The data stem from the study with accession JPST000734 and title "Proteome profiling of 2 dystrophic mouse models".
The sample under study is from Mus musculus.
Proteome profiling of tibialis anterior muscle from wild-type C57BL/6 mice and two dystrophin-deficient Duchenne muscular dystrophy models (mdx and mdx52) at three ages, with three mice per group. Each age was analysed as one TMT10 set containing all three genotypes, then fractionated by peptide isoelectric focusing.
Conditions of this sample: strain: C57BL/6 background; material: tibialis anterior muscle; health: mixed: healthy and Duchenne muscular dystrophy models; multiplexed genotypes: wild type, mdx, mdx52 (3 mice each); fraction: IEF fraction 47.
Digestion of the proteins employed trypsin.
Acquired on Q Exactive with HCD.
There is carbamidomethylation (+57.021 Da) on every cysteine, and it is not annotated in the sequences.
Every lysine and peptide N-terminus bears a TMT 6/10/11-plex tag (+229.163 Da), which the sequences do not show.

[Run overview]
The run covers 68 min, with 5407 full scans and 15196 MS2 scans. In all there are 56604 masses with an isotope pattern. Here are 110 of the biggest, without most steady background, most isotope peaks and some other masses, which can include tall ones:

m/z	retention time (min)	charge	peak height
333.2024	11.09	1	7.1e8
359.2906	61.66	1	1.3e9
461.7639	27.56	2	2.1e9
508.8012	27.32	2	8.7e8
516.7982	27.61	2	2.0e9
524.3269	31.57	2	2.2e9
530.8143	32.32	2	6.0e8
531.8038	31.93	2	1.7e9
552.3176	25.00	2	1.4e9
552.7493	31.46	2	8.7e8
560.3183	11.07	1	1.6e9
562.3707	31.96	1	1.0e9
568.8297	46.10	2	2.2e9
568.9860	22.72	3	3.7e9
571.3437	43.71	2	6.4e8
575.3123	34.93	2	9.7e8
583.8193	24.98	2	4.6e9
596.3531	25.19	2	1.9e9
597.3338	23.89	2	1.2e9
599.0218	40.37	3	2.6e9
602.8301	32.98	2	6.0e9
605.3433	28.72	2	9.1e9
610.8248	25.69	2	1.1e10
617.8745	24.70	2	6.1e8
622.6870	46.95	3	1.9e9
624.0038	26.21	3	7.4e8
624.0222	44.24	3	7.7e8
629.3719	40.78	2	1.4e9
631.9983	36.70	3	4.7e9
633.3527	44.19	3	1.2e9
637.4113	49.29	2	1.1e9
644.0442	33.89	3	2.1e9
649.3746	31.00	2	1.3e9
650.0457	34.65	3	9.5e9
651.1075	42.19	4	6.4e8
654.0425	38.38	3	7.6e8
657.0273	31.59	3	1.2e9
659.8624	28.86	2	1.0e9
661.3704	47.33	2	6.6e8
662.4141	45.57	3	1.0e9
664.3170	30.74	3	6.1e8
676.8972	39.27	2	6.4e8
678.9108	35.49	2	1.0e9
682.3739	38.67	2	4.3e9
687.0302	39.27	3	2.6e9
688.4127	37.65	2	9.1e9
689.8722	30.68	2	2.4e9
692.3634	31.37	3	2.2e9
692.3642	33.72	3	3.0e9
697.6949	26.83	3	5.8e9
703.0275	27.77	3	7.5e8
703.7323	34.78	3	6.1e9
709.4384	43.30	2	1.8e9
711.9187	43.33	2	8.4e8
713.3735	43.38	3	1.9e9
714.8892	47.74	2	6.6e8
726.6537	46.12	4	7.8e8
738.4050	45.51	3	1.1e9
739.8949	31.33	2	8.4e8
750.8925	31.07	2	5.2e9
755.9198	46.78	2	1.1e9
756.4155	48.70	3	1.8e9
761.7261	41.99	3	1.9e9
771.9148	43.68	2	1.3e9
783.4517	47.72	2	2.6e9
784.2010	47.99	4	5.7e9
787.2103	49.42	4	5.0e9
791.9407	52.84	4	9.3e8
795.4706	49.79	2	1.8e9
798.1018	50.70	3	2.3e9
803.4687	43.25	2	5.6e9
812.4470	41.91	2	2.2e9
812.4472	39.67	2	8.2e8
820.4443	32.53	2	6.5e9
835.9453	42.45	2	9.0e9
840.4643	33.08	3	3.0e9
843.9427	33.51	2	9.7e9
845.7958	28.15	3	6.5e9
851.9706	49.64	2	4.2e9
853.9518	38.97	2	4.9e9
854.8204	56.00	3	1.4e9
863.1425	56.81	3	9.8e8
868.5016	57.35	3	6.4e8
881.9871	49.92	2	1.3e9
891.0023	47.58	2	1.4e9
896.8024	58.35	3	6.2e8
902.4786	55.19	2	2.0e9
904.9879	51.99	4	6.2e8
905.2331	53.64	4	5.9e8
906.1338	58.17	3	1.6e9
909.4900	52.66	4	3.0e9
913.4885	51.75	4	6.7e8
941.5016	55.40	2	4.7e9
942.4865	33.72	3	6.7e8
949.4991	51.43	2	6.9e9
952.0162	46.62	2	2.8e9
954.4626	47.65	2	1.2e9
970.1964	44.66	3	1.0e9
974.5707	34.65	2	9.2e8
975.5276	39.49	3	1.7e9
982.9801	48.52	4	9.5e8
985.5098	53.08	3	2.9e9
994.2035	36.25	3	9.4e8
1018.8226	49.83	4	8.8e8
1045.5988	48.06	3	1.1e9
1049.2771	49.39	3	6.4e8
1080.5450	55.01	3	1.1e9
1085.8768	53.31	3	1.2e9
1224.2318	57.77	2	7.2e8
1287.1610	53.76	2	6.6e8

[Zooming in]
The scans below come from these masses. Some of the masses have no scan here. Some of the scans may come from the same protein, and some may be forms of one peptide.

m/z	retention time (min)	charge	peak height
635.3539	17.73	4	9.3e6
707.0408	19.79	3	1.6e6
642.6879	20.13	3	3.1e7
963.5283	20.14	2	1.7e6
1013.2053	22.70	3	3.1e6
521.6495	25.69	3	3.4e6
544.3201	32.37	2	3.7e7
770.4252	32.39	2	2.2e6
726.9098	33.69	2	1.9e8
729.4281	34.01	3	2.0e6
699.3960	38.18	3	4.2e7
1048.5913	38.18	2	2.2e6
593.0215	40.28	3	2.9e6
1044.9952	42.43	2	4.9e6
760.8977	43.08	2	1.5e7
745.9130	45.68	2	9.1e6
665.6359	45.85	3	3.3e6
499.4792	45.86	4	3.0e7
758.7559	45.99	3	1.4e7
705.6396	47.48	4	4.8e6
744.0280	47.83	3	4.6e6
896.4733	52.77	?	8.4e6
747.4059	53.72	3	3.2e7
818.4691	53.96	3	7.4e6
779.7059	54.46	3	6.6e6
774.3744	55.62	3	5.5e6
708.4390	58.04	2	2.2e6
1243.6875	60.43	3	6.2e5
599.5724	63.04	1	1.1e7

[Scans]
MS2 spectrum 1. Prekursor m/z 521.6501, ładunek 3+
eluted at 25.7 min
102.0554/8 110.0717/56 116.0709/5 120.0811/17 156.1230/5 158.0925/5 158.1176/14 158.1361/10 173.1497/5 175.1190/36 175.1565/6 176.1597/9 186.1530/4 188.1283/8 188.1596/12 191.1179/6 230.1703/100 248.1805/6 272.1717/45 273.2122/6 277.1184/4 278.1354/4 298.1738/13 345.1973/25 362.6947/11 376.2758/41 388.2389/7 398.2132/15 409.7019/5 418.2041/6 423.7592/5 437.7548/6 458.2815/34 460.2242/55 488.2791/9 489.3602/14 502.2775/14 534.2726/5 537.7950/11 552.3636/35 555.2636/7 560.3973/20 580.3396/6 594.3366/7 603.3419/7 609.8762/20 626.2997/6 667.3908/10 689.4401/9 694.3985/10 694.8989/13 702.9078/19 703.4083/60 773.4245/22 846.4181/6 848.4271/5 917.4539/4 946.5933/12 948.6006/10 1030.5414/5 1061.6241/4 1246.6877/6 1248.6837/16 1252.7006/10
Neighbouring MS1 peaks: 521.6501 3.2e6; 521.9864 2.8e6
Labelled peaks:
376.2758  y1
489.3602  y2
560.3973  y3
689.4401  y4
552.3636  y6++
609.8762  y7++
345.1973  b1
460.2242  b2
437.7548  b4++
502.2775  b5++
537.7950  b6++
594.3366  b7++
102.0554  Imm-E
230.1703  tag ion
Peptide: DDGKEALK - 99%
From: Actin-binding protein WASF2 (Wasf2, Q8BH43)

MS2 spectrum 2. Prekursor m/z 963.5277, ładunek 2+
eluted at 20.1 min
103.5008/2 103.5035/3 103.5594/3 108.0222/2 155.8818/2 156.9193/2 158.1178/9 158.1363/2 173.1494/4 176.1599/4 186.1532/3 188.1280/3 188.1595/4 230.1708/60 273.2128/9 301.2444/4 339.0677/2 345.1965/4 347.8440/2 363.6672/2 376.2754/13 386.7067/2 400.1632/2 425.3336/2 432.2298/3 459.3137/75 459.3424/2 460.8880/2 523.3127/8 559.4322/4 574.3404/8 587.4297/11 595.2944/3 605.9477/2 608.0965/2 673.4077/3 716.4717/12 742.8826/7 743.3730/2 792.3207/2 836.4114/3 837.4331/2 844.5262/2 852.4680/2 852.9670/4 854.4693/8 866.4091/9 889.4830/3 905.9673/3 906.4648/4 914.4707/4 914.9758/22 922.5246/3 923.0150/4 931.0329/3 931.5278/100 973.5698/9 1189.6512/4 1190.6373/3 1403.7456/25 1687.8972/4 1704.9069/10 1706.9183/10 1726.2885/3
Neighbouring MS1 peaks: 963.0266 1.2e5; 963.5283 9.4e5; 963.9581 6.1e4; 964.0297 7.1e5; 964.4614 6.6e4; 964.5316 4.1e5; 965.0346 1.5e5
Labelled peaks:
376.2754  y1
523.3127  y2
587.4297  b1
716.4717  b2
844.5262  b3
973.5698  b4
1189.6512  b6
1403.7456  b8
459.3137  y2-CH4SO
574.3404  y3-CH4SO
673.4077  y4-CH4SO
889.4830  y6-CH4SO
559.4322  a1
931.5278  precursor-CH4SO++
230.1708  tag ion
Peptide: KEQESEVDM(ox)K - 99%
From: NADH dehydrogenase [ubiquinone] iron-sulfur protein 8, mitochondrial (Ndufs8, Q8K3J1)

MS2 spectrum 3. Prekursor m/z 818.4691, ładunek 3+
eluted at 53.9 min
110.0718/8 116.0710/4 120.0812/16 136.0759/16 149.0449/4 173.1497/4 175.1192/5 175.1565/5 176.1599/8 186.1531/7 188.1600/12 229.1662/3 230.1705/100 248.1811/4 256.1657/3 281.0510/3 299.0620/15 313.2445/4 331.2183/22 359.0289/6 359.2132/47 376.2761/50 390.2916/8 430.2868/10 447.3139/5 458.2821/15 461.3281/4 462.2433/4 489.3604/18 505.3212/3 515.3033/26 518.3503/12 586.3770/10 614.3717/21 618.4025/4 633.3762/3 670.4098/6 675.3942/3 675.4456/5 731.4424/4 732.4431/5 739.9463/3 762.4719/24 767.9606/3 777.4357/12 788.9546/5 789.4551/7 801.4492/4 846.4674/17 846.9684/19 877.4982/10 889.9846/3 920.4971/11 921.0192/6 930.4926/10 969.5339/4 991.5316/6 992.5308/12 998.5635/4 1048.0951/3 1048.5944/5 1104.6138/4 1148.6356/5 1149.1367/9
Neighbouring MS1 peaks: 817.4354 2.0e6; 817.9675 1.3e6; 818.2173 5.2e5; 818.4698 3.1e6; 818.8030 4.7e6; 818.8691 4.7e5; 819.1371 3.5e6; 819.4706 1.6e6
Labelled peaks:
376.2761  y1
489.3604  y2
675.4456  y3
762.4719  y4
877.4982  y5
992.5308  y6
675.3942  y7++
998.5635  y13++
1048.0951  y14++
359.2132  b1
458.2821  b2
515.3033  b3
614.3717  b4
777.4357  b5
920.4971  b6
991.5316  b7
1104.6138  b8
731.4424  b9++
788.9546  b10++
846.4674  b11++
889.9846  b12++
331.2183  a1
430.2868  a2
586.3770  a4
256.1657  int(VGV)
136.0759  Imm-Y
230.1705  tag ion
789.4551  b10++ 13C
846.9684  b11++ 13C
1048.5944  y14++ 13C
Peptide: EVGVYE(me)ALKDDSWLK - 90%
From: Malate dehydrogenase, cytoplasmic (Mdh1, P14152)

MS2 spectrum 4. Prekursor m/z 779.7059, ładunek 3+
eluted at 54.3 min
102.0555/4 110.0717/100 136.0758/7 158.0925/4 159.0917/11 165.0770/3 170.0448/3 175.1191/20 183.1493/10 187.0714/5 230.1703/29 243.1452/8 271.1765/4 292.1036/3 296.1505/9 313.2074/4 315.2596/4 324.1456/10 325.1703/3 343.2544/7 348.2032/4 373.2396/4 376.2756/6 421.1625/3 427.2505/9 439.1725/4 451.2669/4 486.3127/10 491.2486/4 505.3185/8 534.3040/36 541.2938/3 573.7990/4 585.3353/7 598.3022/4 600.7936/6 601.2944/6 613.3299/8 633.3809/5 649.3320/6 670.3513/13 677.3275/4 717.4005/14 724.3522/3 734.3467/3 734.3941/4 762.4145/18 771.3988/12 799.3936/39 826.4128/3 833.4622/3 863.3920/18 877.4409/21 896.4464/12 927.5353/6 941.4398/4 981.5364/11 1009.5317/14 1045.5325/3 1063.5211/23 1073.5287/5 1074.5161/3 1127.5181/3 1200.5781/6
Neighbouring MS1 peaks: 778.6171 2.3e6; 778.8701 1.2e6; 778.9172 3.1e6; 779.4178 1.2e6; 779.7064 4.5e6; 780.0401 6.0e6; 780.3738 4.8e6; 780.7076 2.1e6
Labelled peaks:
175.1191  y1
451.2669  y3
598.3022  y4
826.4128  y6
941.4398  y7
1127.5181  y8
491.2486  b2
677.3275  b3
734.3467  b4
863.3920  b5
1073.5287  b7
158.0925  y1-NH3
271.1765  y2-NH3
534.3040  y4-CH4SO
762.4145  y6-CH4SO
877.4409  y7-CH4SO
1063.5211  y8-CH4SO
1200.5781  y9-CH4SO
427.2505  b2-CH4SO
613.3299  b3-CH4SO
670.3513  b4-CH4SO
799.3936  b5-CH4SO
896.4464  b6-CH4SO
1009.5317  b7-CH4SO
649.3320  a3
1045.5325  a7
348.2032  int(PIH)
439.1725  int(HWD)
102.0555  Imm-E
110.0717  Imm-H
136.0758  Imm-Y
159.0917  Imm-W
230.1703  tag ion
Peptide: M(ox)NWGEPIHWDLDM(ox)YIR - 99%
From: NADH dehydrogenase [ubiquinone] 1 beta subcomplex subunit 8, mitochondrial (Ndufb8, Q9D6J5)

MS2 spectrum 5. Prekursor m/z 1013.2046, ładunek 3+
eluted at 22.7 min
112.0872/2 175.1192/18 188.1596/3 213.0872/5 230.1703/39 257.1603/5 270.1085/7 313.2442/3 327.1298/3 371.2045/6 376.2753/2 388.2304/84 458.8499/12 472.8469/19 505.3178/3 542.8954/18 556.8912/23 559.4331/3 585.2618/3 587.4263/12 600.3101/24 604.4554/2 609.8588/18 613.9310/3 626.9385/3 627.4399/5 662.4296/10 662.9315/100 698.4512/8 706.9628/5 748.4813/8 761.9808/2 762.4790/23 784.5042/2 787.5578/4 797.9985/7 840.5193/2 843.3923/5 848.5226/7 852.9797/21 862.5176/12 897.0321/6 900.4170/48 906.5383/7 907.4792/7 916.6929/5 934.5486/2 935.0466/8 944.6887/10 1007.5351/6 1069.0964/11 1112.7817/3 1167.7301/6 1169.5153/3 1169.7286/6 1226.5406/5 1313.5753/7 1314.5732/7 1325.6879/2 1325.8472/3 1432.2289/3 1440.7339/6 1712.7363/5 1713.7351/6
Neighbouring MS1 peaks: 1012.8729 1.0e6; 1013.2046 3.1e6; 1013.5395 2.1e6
Labelled peaks:
175.1192  y1
388.2304  y4
600.3101  y6
843.3923  y9
900.4170  y10
1169.5153  y13
585.2618  y13++
1226.5406  y14
1313.5753  y15
1712.7363  y19
587.4263  b1
944.6887  b2
472.8469  b2++
1112.7817  b4
556.8912  b4++
662.9315  b6++
698.4512  b7++
762.4790  b8++
797.9985  b9++
862.5176  b10++
934.5486  b12++
1069.0964  b15++
257.1603  y2-NH3
371.2045  y4-NH3
897.0321  b11-H2O++
559.4331  a1
916.6929  a2
213.0872  int(PD)
270.1085  int(PGD)
327.1298  int(GPGD)
112.0872  Imm-R-NH3
230.1703  tag ion
935.0466  b12++ 13C
1314.5732  y15 13C
1713.7351  y19 13C
Peptide: KKPAPDAQAESGPGDGGGEPDGGVR picked at isotope +1 - 99%
From: La-related protein 1 (Larp1, Q6ZQ58)

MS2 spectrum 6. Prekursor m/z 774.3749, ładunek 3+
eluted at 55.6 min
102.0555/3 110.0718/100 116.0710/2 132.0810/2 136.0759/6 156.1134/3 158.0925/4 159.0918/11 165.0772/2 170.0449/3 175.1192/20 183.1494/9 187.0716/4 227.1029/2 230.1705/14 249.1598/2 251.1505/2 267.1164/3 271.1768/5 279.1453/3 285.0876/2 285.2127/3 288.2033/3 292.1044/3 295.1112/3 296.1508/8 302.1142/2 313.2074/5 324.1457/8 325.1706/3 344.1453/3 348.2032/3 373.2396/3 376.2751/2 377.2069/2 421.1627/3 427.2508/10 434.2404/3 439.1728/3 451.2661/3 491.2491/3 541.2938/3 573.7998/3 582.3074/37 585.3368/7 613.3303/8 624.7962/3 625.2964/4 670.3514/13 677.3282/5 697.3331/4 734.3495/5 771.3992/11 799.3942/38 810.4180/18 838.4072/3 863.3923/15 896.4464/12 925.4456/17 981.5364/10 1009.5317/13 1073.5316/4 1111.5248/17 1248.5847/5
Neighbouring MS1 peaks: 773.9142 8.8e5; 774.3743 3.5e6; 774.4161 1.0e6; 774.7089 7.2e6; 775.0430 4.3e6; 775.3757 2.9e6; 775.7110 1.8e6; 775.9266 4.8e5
Compared with scan 4, this peptide measures about 15.99 Da lighter. Shared peaks include scan 4's b2, b3, b4, b5, b7, y1 and y3. Moved by the same mass: scan 4's y4 to 582.3074, y6 to 810.4180, y7 to 925.4456, y8 to 1111.5248.
Labelled peaks:
175.1192  y1
288.2033  y2
451.2661  y3
582.3074  y4
697.3331  y5
810.4180  y6
925.4456  y7
1111.5248  y8
1248.5847  y9
624.7962  y9++
377.2069  b1
491.2491  b2
677.3282  b3
734.3495  b4
863.3923  b5
1073.5316  b7
158.0925  y1-NH3
271.1768  y2-NH3
434.2404  y3-NH3
427.2508  b2-CH4SO
613.3303  b3-CH4SO
670.3514  b4-CH4SO
799.3942  b5-CH4SO
896.4464  b6-CH4SO
1009.5317  b7-CH4SO
187.0716  int(GE)
227.1029  int(EP)
251.1505  int(IH)
267.1164  int(MY-CO)
295.1112  int(MY)
296.1508  int(HW-CO)
302.1142  int(WD)
324.1457  int(HW)
344.1453  int(DLD)
348.2032  int(PIH)
439.1728  int(HWD)
102.0555  Imm-E
110.0718  Imm-H
136.0759  Imm-Y
159.0918  Imm-W
230.1705  tag ion
625.2964  y9++ 13C
Peptide: M(ox)NWGEPIHWDLDMYIR - 99%
From: NADH dehydrogenase [ubiquinone] 1 beta subcomplex subunit 8, mitochondrial (Ndufb8, Q9D6J5)

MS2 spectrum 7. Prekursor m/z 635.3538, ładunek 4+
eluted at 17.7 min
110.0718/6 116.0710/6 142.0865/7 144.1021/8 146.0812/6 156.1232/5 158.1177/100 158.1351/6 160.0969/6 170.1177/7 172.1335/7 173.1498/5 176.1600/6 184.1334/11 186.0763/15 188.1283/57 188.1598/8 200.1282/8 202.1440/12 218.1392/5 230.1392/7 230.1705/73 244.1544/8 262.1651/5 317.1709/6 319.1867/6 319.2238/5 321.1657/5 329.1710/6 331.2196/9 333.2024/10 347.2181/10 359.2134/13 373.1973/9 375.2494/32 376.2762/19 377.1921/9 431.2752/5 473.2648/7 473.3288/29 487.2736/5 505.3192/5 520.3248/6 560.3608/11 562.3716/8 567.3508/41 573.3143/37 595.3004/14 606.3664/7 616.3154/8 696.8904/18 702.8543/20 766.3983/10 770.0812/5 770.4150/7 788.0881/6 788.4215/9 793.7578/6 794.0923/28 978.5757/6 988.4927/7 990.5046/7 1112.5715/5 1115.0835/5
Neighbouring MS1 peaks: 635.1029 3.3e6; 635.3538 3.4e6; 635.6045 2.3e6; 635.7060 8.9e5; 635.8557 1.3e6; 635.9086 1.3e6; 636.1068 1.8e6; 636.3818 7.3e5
Labelled peaks:
376.2762  y1
473.3288  y2
560.3608  y3
567.3508  y6++
696.8904  y9++
359.2134  b1
487.2736  b2
616.3154  b3
573.3143  b6++
702.8543  b9++
331.2196  a1
230.1705  tag ion
Peptide: EQEKGDGSDSKESPK picked at isotope +1 - 99%
From: La-related protein 1 (Larp1, Q6ZQ58)

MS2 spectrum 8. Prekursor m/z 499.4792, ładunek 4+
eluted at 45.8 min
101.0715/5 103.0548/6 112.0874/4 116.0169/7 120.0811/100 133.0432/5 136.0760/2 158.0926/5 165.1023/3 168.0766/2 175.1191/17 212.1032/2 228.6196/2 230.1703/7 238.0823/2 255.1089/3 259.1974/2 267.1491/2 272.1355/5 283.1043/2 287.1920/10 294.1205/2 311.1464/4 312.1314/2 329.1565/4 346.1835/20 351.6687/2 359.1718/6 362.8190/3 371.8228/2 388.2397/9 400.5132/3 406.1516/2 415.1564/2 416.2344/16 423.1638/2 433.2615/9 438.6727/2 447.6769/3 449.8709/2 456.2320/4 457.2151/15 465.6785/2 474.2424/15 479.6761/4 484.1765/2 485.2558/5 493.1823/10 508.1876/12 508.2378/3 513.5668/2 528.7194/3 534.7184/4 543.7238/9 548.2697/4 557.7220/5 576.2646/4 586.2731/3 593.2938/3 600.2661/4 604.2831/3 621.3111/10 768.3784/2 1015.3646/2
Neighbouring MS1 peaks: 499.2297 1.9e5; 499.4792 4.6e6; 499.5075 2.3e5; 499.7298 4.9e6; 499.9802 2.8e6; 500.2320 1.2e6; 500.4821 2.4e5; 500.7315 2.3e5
Labelled peaks:
175.1191  y1
346.1835  y3
474.2424  y4
621.3111  y5
768.3784  y6
287.1920  b1
416.2344  b2
576.2646  b3
1015.3646  b7
158.0926  y1-NH3
272.1355  y2-NH3
329.1565  y3-NH3
456.2320  y4-H2O
457.2151  y4-NH3
604.2831  y5-NH3
259.1974  a1
388.2397  a2
548.2697  a3
101.0715  Imm-Q
112.0874  Imm-R-NH3
120.0811  Imm-F
133.0432  Imm-C(cam)
230.1703  tag ion
Peptide: GECQSEGVLFFQGNR plus a calcium ion in place of two protons (+37.947 Da), site not determined - 90%
From: Hemopexin (Hpx, Q91X72)

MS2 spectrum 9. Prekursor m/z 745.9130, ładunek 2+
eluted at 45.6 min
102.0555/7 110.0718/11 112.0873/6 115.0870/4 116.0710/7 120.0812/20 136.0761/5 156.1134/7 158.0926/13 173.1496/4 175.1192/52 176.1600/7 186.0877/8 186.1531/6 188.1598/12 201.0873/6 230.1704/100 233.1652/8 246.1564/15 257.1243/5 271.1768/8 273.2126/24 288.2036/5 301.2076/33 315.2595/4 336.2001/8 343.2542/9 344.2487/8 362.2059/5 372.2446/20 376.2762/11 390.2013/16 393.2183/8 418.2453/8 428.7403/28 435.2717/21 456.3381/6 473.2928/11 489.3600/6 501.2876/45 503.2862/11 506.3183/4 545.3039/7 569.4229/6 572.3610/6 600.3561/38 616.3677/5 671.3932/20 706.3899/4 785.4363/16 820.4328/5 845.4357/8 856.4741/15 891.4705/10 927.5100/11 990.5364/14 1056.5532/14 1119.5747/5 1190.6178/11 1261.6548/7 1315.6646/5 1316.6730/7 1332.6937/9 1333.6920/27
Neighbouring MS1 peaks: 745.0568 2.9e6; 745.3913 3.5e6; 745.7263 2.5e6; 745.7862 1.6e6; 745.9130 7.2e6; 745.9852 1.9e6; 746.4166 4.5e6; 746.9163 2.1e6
Labelled peaks:
175.1192  y1
288.2036  y2
435.2717  y3
706.3899  y6
820.4328  y7
891.4705  y8
990.5364  y9
1119.5747  y10
1190.6178  y11
301.2076  b1
372.2446  b2
501.2876  b3
600.3561  b4
671.3932  b5
785.4363  b6
856.4741  b7
927.5100  b8
1056.5532  b9
158.0926  y1-NH3
271.1768  y2-NH3
418.2453  y3-NH3
273.2126  a1
344.2487  a2
473.2928  a3
572.3610  a4
186.0877  int(AN)
201.0873  int(AE)
257.1243  int(ANA)
390.2013  int(EFI)
102.0555  Imm-E
112.0873  Imm-R-NH3
120.0812  Imm-F
230.1704  tag ion
Peptide: AAEVANAAEFIR - 99%
From: ATP-binding cassette sub-family B member 10, mitochondrial (Abcb10, Q9JI39)

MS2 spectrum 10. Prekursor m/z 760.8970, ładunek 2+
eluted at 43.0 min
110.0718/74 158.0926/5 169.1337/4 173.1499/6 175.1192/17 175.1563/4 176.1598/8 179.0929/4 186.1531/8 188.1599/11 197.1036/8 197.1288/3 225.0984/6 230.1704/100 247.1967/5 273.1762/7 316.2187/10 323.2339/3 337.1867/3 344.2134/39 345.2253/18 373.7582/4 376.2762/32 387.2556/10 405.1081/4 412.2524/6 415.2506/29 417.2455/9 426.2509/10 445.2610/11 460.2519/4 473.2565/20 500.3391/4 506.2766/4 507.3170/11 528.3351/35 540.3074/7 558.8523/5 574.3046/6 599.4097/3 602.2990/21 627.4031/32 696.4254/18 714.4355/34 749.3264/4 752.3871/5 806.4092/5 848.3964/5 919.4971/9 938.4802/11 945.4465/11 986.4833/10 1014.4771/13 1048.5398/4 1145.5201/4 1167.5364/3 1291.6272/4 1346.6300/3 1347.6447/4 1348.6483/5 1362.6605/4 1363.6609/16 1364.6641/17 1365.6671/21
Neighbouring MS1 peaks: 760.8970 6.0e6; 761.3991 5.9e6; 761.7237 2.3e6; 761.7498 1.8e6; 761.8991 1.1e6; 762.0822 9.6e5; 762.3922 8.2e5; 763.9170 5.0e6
Labelled peaks:
376.2762  y1
507.3170  y2
806.4092  y5
919.4971  y6
460.2519  y6++
1048.5398  y7
344.2134  b1
473.2565  b2
602.2990  b3
1014.4771  b7
1145.5201  b8
316.2187  a1
445.2610  a2
574.3046  a3
986.4833  a7
752.3871  precursor-NH3++
230.1704  tag ion
Peptide: NEELD(-h2o)AMMK - 85%
From: Myosin regulatory light chain 11 (Myl11, P97457)

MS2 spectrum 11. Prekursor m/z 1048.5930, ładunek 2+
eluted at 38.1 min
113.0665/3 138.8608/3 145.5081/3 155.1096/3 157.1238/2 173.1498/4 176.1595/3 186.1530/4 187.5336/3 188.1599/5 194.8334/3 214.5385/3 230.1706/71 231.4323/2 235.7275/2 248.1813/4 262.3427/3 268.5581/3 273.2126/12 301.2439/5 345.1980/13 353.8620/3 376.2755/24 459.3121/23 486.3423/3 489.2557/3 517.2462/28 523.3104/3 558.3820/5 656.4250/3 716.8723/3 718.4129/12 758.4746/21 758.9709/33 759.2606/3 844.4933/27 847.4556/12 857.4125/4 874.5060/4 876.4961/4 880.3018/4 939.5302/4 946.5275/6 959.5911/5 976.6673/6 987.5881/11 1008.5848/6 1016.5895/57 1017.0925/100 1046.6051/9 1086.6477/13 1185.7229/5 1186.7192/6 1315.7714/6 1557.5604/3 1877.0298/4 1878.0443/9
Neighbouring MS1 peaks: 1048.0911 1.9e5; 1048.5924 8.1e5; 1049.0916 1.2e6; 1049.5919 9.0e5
Labelled peaks:
376.2755  y1
523.3104  y2
876.4961  y11++
345.1980  b1
517.2462  b3
874.5060  b4
987.5881  b5
1086.6477  b6
1185.7229  b7
459.3121  y2-CH4SO
558.3820  y3-CH4SO
718.4129  y4-CH4SO
847.4556  y5-CH4SO
946.5275  y6-CH4SO
844.4933  y11-CH4SO++
489.2557  a3
959.5911  a5
1016.5895  precursor-CH4SO++
230.1706  tag ion
1017.0925  precursor-CH4SO++ 13C
1186.7192  b7 13C
Peptide: DGDKLVVECVM(ox)K - 99%
From: Fatty acid-binding protein, adipocyte (Fabp4, P04117)

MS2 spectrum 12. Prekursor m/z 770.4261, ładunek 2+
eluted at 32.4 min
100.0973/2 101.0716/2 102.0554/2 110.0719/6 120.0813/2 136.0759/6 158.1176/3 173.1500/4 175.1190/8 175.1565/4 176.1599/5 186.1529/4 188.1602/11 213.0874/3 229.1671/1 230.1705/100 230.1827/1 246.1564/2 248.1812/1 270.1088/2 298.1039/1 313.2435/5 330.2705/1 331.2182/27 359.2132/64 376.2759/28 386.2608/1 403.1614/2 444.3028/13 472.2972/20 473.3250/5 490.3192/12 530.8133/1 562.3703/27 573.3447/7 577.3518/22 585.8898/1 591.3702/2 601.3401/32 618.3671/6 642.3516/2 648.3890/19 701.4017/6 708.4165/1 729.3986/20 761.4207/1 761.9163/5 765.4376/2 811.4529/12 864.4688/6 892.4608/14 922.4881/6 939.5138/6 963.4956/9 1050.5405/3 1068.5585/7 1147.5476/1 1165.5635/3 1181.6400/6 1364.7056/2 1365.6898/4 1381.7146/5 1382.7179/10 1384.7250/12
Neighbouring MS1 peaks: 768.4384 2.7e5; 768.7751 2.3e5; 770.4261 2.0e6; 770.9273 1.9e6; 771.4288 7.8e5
Labelled peaks:
376.2759  y1
490.3192  y2
577.3518  y3
648.3890  y4
811.4529  y5
939.5138  y6
1068.5585  y7
1181.6400  y8
359.2132  b1
472.2972  b2
601.3401  b3
729.3986  b4
892.4608  b5
963.4956  b6
1050.5405  b7
922.4881  y6-NH3
1147.5476  b8-NH3
331.2182  a1
444.3028  a2
573.3447  a3
701.4017  a4
864.4688  a5
761.4207  precursor-H2O++
761.9163  precursor-NH3++
101.0716  Imm-Q
102.0554  Imm-E
136.0759  Imm-Y
230.1705  tag ion
Peptide: EIEQYASNK - 99%
From: Ras-related protein Rab-30 (Rab30, Q923S9)

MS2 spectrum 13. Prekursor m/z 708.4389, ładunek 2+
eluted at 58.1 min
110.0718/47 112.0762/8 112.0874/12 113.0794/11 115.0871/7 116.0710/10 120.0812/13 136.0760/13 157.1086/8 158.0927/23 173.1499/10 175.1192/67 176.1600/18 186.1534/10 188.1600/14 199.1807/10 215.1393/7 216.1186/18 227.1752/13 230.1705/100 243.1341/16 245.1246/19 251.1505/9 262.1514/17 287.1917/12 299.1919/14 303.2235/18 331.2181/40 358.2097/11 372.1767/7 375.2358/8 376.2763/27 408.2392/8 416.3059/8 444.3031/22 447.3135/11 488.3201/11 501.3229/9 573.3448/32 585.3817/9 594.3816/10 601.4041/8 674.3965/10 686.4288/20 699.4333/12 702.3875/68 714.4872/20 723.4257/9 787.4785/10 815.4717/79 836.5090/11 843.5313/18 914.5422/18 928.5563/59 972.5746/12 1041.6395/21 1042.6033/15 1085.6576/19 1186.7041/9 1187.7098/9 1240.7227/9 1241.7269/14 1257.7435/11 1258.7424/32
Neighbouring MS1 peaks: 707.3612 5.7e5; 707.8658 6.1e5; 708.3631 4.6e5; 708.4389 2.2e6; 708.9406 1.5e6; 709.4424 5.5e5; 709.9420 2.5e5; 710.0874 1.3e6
Labelled peaks:
175.1192  y1
262.1514  y2
375.2358  y3
488.3201  y4
601.4041  y5
714.4872  y6
843.5313  y7
972.5746  y8
1085.6576  y9
331.2181  b1
444.3031  b2
573.3448  b3
702.3875  b4
815.4717  b5
928.5563  b6
1041.6395  b7
157.1086  y1-H2O
158.0927  y1-NH3
245.1246  y2-NH3
358.2097  y3-NH3
303.2235  a1
416.3059  a2
674.3965  a4
787.4785  a5
699.4333  precursor-H2O++
199.1807  int(LI-CO)
215.1393  int(LE-CO)
227.1752  int(LI)
243.1341  int(LE)
372.1767  int(LEE)
112.0874  Imm-R-NH3
230.1705  tag ion
Peptide: TLEELILLSR - 99%
From: Ubiquitin-protein ligase E3C (Ube3c, Q80U95)

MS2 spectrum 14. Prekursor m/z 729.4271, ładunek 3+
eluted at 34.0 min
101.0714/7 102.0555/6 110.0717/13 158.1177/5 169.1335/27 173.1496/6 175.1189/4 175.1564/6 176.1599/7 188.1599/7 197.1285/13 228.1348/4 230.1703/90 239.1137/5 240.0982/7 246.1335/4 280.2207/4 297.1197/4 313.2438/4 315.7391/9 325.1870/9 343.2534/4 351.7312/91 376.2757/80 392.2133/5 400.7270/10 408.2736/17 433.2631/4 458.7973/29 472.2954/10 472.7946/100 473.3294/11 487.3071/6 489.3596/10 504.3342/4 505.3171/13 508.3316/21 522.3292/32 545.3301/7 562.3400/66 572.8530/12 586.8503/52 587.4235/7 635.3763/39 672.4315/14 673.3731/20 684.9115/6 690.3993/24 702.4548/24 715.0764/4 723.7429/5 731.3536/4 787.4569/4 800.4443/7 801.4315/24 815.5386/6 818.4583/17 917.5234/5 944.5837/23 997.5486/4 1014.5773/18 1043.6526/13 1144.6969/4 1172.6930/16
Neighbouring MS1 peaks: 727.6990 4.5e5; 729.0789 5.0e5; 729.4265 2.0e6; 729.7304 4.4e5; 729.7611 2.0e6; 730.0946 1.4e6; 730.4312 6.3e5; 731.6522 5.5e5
Labelled peaks:
376.2757  y1
505.3171  y2
562.3400  y3
690.3993  y4
818.4583  y5
917.5234  y6
1014.5773  y7
587.4235  b1
702.4548  b2
351.7312  b2++
815.5386  b3
408.2736  b3++
944.5837  b4
472.7946  b4++
1043.6526  b5
522.3292  b5++
1172.6930  b6
586.8503  b6++
635.3763  b7++
684.9115  b8++
487.3071  y2-H2O
673.3731  y4-NH3
800.4443  y5-H2O
801.4315  y5-NH3
400.7270  y5-H2O++
997.5486  y7-NH3
1144.6969  a6
169.1335  int(PV-CO)
197.1285  int(PV)
228.1348  int(VQ)
325.1870  int(PVQ)
101.0714  Imm-Q
102.0555  Imm-E
230.1703  tag ion
Peptide: KDIEVEPVQQGEK - 99%
From: Rho-associated protein kinase 1 (Rock1, P70335)

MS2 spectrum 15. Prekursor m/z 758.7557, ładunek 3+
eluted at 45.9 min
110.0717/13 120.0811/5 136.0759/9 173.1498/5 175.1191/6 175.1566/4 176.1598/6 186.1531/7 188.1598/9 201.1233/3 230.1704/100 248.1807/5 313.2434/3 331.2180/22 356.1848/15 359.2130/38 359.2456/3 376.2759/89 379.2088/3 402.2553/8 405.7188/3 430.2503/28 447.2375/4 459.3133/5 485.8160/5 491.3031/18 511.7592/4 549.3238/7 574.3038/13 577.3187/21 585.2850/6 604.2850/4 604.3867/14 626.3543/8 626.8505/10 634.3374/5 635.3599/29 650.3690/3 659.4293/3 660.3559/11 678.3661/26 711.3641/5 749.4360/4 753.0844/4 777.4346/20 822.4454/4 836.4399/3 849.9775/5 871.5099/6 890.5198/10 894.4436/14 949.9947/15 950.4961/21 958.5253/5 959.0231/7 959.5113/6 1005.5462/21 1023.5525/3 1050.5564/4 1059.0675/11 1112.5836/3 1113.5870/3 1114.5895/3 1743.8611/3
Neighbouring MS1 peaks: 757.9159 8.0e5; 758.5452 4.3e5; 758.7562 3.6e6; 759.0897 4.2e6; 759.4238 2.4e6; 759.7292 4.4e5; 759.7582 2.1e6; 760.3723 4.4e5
Labelled peaks:
376.2759  y1
491.3031  y2
604.3867  y3
871.5099  y6
635.3599  y9++
958.5253  y15++
359.2130  b1
430.2503  b2
577.3187  b3
678.3661  b4
777.4346  b5
890.5198  b6
1005.5462  b7
949.9947  b15++
626.3543  y9-H2O++
626.8505  y9-NH3++
660.3559  b4-H2O
331.2180  a1
402.2553  a2
549.3238  a3
650.3690  a4
749.4360  a5
753.0844  precursor-NH3+++
201.1233  int(TV)
120.0811  Imm-F
230.1704  tag ion
950.4961  b15++ 13C
959.0231  y15++ 13C
Peptide: EAFTVIDQNRD(-h2o)GIIDK - 85%
From: Myosin regulatory light chain 11 (Myl11, P97457)

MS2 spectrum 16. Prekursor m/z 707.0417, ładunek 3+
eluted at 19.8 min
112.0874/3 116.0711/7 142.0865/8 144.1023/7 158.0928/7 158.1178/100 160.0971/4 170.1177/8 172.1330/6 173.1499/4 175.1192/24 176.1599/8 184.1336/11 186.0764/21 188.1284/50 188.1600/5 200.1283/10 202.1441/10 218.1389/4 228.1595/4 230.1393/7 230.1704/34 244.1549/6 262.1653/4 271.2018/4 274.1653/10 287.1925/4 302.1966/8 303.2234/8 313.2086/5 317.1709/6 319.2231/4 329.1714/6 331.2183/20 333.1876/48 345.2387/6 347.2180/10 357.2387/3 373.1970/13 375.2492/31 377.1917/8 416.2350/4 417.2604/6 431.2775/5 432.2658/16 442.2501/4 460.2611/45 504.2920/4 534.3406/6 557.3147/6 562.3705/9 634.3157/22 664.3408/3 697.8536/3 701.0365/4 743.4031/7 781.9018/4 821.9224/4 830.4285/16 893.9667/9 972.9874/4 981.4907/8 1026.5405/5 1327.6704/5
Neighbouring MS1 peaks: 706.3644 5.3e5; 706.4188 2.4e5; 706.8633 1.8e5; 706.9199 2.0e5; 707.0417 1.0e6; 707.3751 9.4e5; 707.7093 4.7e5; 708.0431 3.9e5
Labelled peaks:
175.1192  y1
333.1876  y3
634.3157  y6
697.8536  y11++
781.9018  y13++
830.4285  y14++
331.2183  b1
460.2611  b2
557.3147  b3
743.4031  b10++
893.9667  b13++
158.0928  y1-NH3
821.9224  y14-NH3++
442.2501  b2-H2O
303.2234  a1
432.2658  a2
701.0365  precursor-H2O+++
112.0874  Imm-R-NH3
230.1704  tag ion
Peptide: TEPPASSNKDSVDSAR - 90%
From: Fibronectin type-III domain-containing protein 3A (Fndc3a, Q8BX90)

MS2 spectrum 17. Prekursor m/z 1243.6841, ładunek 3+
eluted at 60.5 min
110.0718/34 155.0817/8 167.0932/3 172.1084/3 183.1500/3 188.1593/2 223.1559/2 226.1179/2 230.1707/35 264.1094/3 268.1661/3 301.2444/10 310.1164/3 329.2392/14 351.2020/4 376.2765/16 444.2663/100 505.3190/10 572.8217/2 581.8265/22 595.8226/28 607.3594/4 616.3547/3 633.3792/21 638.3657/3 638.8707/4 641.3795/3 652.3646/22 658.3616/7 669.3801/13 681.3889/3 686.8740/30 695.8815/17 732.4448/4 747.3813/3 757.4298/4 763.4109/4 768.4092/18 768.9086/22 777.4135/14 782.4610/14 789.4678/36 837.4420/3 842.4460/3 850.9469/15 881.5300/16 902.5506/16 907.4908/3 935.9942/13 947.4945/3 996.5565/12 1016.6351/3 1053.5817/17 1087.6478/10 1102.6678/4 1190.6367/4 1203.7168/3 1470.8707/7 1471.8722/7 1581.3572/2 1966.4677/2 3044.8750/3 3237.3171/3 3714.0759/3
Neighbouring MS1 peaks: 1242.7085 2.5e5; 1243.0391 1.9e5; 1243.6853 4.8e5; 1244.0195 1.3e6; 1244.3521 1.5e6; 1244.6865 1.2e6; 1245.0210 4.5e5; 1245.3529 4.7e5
Labelled peaks:
376.2765  y1
505.3190  y2
633.3792  y3
732.4448  y4
789.4678  y5
902.5506  y6
1102.6678  y8
1203.7168  y9
1470.8707  y12
329.2392  b1
444.2663  b2
669.3801  b4
782.4610  b5
881.5300  b6
996.5565  b7
1053.5817  b8
1190.6367  b9
595.8226  b9++
652.3646  b10++
695.8815  b11++
777.4135  b12++
850.9469  b13++
907.4908  b14++
935.9942  b15++
616.3547  y3-NH3
686.8740  b11-H2O++
768.4092  b12-H2O++
301.2444  a1
641.3795  a4
155.0817  int(PG)
226.1179  int(PQ)
268.1661  int(PGL)
310.1164  int(DGH)
110.0718  Imm-H
230.1707  tag ion
768.9086  b12-H2O++ 13C
1471.8722  y12 13C
Peptide: VDPQLVDGHLSYFLGAIGM(ox)PGLTSLIGVQEK - 99%
From: Prostaglandin reductase 2 (Ptgr2, Q8VDQ1)

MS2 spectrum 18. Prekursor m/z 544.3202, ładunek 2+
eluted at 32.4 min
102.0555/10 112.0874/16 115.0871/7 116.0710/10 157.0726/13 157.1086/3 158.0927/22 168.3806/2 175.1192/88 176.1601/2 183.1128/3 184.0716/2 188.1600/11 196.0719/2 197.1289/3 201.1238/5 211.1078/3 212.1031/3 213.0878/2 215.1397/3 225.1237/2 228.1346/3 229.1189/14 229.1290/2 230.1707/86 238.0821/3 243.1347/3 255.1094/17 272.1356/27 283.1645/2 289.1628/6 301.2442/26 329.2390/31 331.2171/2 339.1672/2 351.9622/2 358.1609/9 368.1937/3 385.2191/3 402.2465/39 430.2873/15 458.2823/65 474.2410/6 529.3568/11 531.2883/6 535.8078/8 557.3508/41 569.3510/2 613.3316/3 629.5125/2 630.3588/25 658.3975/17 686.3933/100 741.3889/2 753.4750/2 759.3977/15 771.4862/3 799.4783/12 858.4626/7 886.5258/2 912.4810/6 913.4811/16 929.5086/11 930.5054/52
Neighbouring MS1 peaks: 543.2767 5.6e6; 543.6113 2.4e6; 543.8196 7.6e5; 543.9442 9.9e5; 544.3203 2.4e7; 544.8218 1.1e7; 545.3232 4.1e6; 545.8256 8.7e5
Labelled peaks:
175.1192  y1
289.1628  y2
402.2465  y3
531.2883  y4
630.3588  y5
759.3977  y6
329.2390  b1
458.2823  b2
557.3508  b3
686.3933  b4
799.4783  b5
157.1086  y1-H2O
158.0927  y1-NH3
272.1356  y2-NH3
385.2191  y3-NH3
613.3316  y5-NH3
741.3889  y6-H2O
301.2442  a1
430.2873  a2
529.3568  a3
658.3975  a4
771.4862  a5
535.8078  precursor-NH3++
201.1238  int(EV-CO)
211.1078  int(EV-H2O)
215.1397  int(EI-CO)
225.1237  int(EI-H2O)
228.1346  int(IN)
229.1189  int(EV)
243.1347  int(EI)
358.1609  int(EVE)
102.0555  Imm-E
112.0874  Imm-R-NH3
230.1707  tag ion
Peptide: VEVEINR - 99%
From: SEC23-interacting protein (Sec23ip, Q6NZC7)

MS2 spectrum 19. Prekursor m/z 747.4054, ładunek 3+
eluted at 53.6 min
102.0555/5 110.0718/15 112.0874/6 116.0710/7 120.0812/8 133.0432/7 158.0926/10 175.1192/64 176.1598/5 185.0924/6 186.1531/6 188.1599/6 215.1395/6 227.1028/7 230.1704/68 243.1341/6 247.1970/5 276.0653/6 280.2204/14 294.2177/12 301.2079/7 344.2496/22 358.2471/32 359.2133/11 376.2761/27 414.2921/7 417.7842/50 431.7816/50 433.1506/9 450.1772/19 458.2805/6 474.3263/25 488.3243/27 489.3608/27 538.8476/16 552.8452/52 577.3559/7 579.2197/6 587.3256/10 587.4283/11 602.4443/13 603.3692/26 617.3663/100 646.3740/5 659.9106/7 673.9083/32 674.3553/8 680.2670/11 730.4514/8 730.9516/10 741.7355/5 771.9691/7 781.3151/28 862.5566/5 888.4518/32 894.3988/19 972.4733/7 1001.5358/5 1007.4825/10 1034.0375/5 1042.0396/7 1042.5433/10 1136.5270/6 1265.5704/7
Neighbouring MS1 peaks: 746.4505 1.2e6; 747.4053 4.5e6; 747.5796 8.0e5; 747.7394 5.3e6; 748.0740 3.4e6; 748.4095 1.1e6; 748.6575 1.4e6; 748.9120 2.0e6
Labelled peaks:
175.1192  y1
450.1772  y3
579.2197  y4
680.2670  y5
781.3151  y6
894.3988  y7
1007.4825  y8
1136.5270  y9
1265.5704  y10
587.4283  b1
294.2177  b1++
358.2471  b2++
862.5566  b3
431.7816  b3++
488.3243  b4++
552.8452  b5++
617.3663  b6++
673.9083  b7++
730.4514  b8++
158.0926  y1-NH3
433.1506  y3-NH3
771.9691  b9-H2O++
741.7355  precursor-NH3+++
215.1395  int(LT)
243.1341  int(LE)
276.0653  int(CD)
102.0555  Imm-E
112.0874  Imm-R-NH3
120.0812  Imm-F
133.0432  Imm-C(cam)
230.1704  tag ion
730.9516  b8++ 13C
Peptide: KQFLEELLTTQ(deam)CDR - 99%
From: Myosin regulatory light chain 11 (Myl11, P97457)

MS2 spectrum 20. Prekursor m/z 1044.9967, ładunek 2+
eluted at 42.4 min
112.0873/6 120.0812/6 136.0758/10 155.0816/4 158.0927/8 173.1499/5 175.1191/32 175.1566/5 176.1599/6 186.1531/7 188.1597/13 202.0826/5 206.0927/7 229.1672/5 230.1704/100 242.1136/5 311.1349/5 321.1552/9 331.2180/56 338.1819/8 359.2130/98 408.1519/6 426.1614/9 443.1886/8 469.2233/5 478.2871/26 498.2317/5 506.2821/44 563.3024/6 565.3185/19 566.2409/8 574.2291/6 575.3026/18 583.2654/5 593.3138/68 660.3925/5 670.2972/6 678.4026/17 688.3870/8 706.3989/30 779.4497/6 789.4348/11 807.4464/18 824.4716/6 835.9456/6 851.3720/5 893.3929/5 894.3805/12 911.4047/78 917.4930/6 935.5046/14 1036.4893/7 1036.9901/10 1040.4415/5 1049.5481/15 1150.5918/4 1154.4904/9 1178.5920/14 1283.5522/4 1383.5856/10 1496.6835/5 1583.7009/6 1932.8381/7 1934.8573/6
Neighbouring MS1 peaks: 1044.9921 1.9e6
Labelled peaks:
175.1191  y1
338.1819  y2
469.2233  y3
583.2654  y4
670.2972  y5
911.4047  y8
1040.4415  y9
1154.4904  y10
1383.5856  y12
1496.6835  y13
1583.7009  y14
359.2130  b1
506.2821  b2
593.3138  b3
706.3989  b4
807.4464  b5
935.5046  b6
1049.5481  b7
1178.5920  b8
158.0927  y1-NH3
321.1552  y2-NH3
566.2409  y4-NH3
893.3929  y8-H2O
894.3805  y8-NH3
575.3026  b3-H2O
688.3870  b4-H2O
789.4348  b5-H2O
917.4930  b6-H2O
331.2180  a1
478.2871  a2
565.3185  a3
678.4026  a4
779.4497  a5
1150.5918  a8
1036.4893  precursor-NH3++
155.0816  int(PG)
202.0826  int(SN)
242.1136  int(PGS)
443.1886  int(PGSSN)
574.2291  int(PGSSNM)
112.0873  Imm-R-NH3
120.0812  Imm-F
136.0758  Imm-Y
230.1704  tag ion
1036.9901  precursor-NH3++ 13C
Peptide: EFSLTQNEPGSSNMYR - 99%
From: Isoform 3 of Titin (Ttn, A2ASS6-3)

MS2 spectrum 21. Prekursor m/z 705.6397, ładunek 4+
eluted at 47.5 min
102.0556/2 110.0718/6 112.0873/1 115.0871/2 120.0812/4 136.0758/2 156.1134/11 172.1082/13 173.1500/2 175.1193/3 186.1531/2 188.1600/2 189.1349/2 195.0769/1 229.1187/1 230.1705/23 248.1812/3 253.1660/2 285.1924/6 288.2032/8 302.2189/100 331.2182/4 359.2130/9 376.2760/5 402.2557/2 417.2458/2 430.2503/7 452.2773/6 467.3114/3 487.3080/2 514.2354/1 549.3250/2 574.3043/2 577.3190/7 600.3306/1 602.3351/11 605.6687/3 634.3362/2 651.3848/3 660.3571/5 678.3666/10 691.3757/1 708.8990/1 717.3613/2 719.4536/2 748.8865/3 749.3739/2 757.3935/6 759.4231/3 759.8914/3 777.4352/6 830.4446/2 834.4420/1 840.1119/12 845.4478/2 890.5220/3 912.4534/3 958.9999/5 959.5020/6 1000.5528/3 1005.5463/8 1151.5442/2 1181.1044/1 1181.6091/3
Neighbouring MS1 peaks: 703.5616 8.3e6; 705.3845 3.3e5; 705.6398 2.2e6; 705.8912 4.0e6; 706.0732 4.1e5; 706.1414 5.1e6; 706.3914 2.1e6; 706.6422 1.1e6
Against scan 15, the neutral mass is about 545.28 Da heavier. Recurring here: that scan's b1, b2, b3, b4, b5, b6 and b7.
Labelled peaks:
189.1349  y1
302.2189  y2
417.2458  y3
452.2773  y5++
651.3848  y9++
708.8990  y10++
605.6687  y13+++
359.2130  b1
430.2503  b2
577.3190  b3
678.3666  b4
777.4352  b5
890.5220  b6
1005.5463  b7
759.8914  b11++
958.9999  b15++
840.1119  b18+++
172.1082  y1-NH3
285.1924  y2-NH3
660.3571  b4-H2O
759.4231  b5-H2O
331.2182  a1
402.2557  a2
549.3250  a3
229.1187  int(ID)
487.3080  int(KE)
514.2354  int(DQNR)
602.3351  int(DKE)
717.3613  int(DKED)
102.0556  Imm-E
112.0873  Imm-R-NH3
120.0812  Imm-F
230.1705  tag ion
959.5020  b15++ 13C
Peptide: EAFTVIDQNRDGIIDKEDLR(me) - 75% / EAFTVIDQNRDGIIDKED(me)LR - 10%
Localization is not certain.
From: Myosin regulatory light chain 11 (Myl11, P97457)

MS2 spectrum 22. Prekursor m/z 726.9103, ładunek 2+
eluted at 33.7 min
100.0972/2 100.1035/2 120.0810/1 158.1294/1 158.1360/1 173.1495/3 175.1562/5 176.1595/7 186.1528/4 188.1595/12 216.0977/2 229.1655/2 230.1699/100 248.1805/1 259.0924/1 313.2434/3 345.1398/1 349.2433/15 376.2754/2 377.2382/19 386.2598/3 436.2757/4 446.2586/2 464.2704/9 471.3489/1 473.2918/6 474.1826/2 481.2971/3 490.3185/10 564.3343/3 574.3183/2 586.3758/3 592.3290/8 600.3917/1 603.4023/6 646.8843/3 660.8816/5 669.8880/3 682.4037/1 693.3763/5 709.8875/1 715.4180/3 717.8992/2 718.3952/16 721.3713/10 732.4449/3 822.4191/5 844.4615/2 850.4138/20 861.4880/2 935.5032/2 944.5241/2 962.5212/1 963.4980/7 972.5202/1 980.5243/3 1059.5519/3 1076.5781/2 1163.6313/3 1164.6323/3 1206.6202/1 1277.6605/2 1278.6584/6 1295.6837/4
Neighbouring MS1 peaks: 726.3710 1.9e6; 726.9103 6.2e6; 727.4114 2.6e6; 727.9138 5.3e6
Labelled peaks:
490.3185  y2
603.4023  y3
732.4449  y4
861.4880  y5
1076.5781  y7
377.2382  b1
464.2704  b2
592.3290  b3
721.3713  b4
850.4138  b5
963.4980  b6
660.8816  b7++
473.2918  y2-NH3
586.3758  y3-NH3
715.4180  y4-NH3
844.4615  y5-NH3
972.5202  y6-NH3
1059.5519  y7-NH3
446.2586  b2-H2O
574.3183  b3-H2O
349.2433  a1
436.2757  a2
564.3343  a3
693.3763  a4
822.4191  a5
935.5032  a6
717.8992  precursor-H2O++
718.3952  precursor-NH3++
216.0977  int(SQ)
259.0924  int(EE)
345.1398  int(SQE)
471.3489  int(IK)
474.1826  int(SQEE)
600.3917  int(EIK)
120.0810  Imm-F
230.1699  tag ion
Peptide: FSQEEIKN - 99%
From: Myosin regulatory light chain 11 (Myl11, P97457)

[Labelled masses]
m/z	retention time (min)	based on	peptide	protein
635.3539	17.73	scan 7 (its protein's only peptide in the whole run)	EQEKGDGSDSKESPK picked at isotope +1	Larp1 (rests on one peptide)
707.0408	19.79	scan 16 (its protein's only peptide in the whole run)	TEPPASSNKDSVDSAR	Fndc3a (rests on one peptide)
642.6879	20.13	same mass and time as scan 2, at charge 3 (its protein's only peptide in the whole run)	KEQESEVDM(ox)K	Ndufs8 (rests on one peptide)
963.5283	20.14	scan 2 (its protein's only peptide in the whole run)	KEQESEVDM(ox)K	Ndufs8 (rests on one peptide)
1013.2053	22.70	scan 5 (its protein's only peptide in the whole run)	KKPAPDAQAESGPGDGGGEPDGGVR picked at isotope +1	Larp1 (rests on one peptide)
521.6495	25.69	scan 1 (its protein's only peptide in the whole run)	DDGKEALK	Wasf2 (rests on one peptide)
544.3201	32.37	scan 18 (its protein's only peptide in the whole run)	VEVEINR	Sec23ip (rests on one peptide)
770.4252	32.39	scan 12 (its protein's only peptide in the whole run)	EIEQYASNK	Rab30 (rests on one peptide)
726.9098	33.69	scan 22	FSQEEIKN	Myl11
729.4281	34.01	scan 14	KDIEVEPVQQGEK	Rock1
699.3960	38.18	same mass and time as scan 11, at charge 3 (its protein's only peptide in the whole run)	DGDKLVVECVM(ox)K	Fabp4 (rests on one peptide)
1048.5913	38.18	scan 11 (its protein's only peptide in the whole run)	DGDKLVVECVM(ox)K	Fabp4 (rests on one peptide)
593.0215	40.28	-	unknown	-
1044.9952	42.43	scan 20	EFSLTQNEPGSSNMYR	Ttn
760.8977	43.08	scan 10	NEELD(-h2o)AMMK	Myl11
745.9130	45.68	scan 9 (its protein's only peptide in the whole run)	AAEVANAAEFIR	Abcb10 (rests on one peptide)
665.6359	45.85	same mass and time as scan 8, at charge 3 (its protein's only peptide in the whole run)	GECQSEGVLFFQGNR, carrying a calcium ion in place of two protons (+37.947 Da) at an undetermined site	Hpx (rests on one peptide)
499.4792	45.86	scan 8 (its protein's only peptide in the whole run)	GECQSEGVLFFQGNR, carrying a calcium ion in place of two protons (+37.947 Da) at an undetermined site	Hpx (rests on one peptide)
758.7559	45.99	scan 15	EAFTVIDQNRD(-h2o)GIIDK	Myl11
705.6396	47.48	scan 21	EAFTVIDQNRDGIIDKEDLR(me) (site uncertain)	Myl11
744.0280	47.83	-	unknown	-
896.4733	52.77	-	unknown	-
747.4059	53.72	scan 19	KQFLEELLTTQ(deam)CDR	Myl11
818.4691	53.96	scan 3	EVGVYE(me)ALKDDSWLK	Mdh1
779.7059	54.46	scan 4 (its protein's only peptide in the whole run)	M(ox)NWGEPIHWDLDM(ox)YIR	Ndufb8 (rests on one peptide)
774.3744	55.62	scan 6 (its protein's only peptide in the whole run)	M(ox)NWGEPIHWDLDMYIR	Ndufb8 (rests on one peptide)
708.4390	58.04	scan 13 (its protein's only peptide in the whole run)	TLEELILLSR	Ube3c (rests on one peptide)
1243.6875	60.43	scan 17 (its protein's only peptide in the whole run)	VDPQLVDGHLSYFLGAIGM(ox)PGLTSLIGVQEK	Ptgr2 (rests on one peptide)
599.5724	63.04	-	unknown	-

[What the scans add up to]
- Scans 5 and 7: 2 peptides of La-related protein 1 (Larp1, Q6ZQ58). These scans cover residues 26-50 and 181-195 of its 1072 residues.
- Scans 10, 15, 19, 21 and 22: 5 peptides of Myosin regulatory light chain 11 (Myl11, P97457). These scans cover residues 32-51, 64-72 and 117-138 of its 169 residues.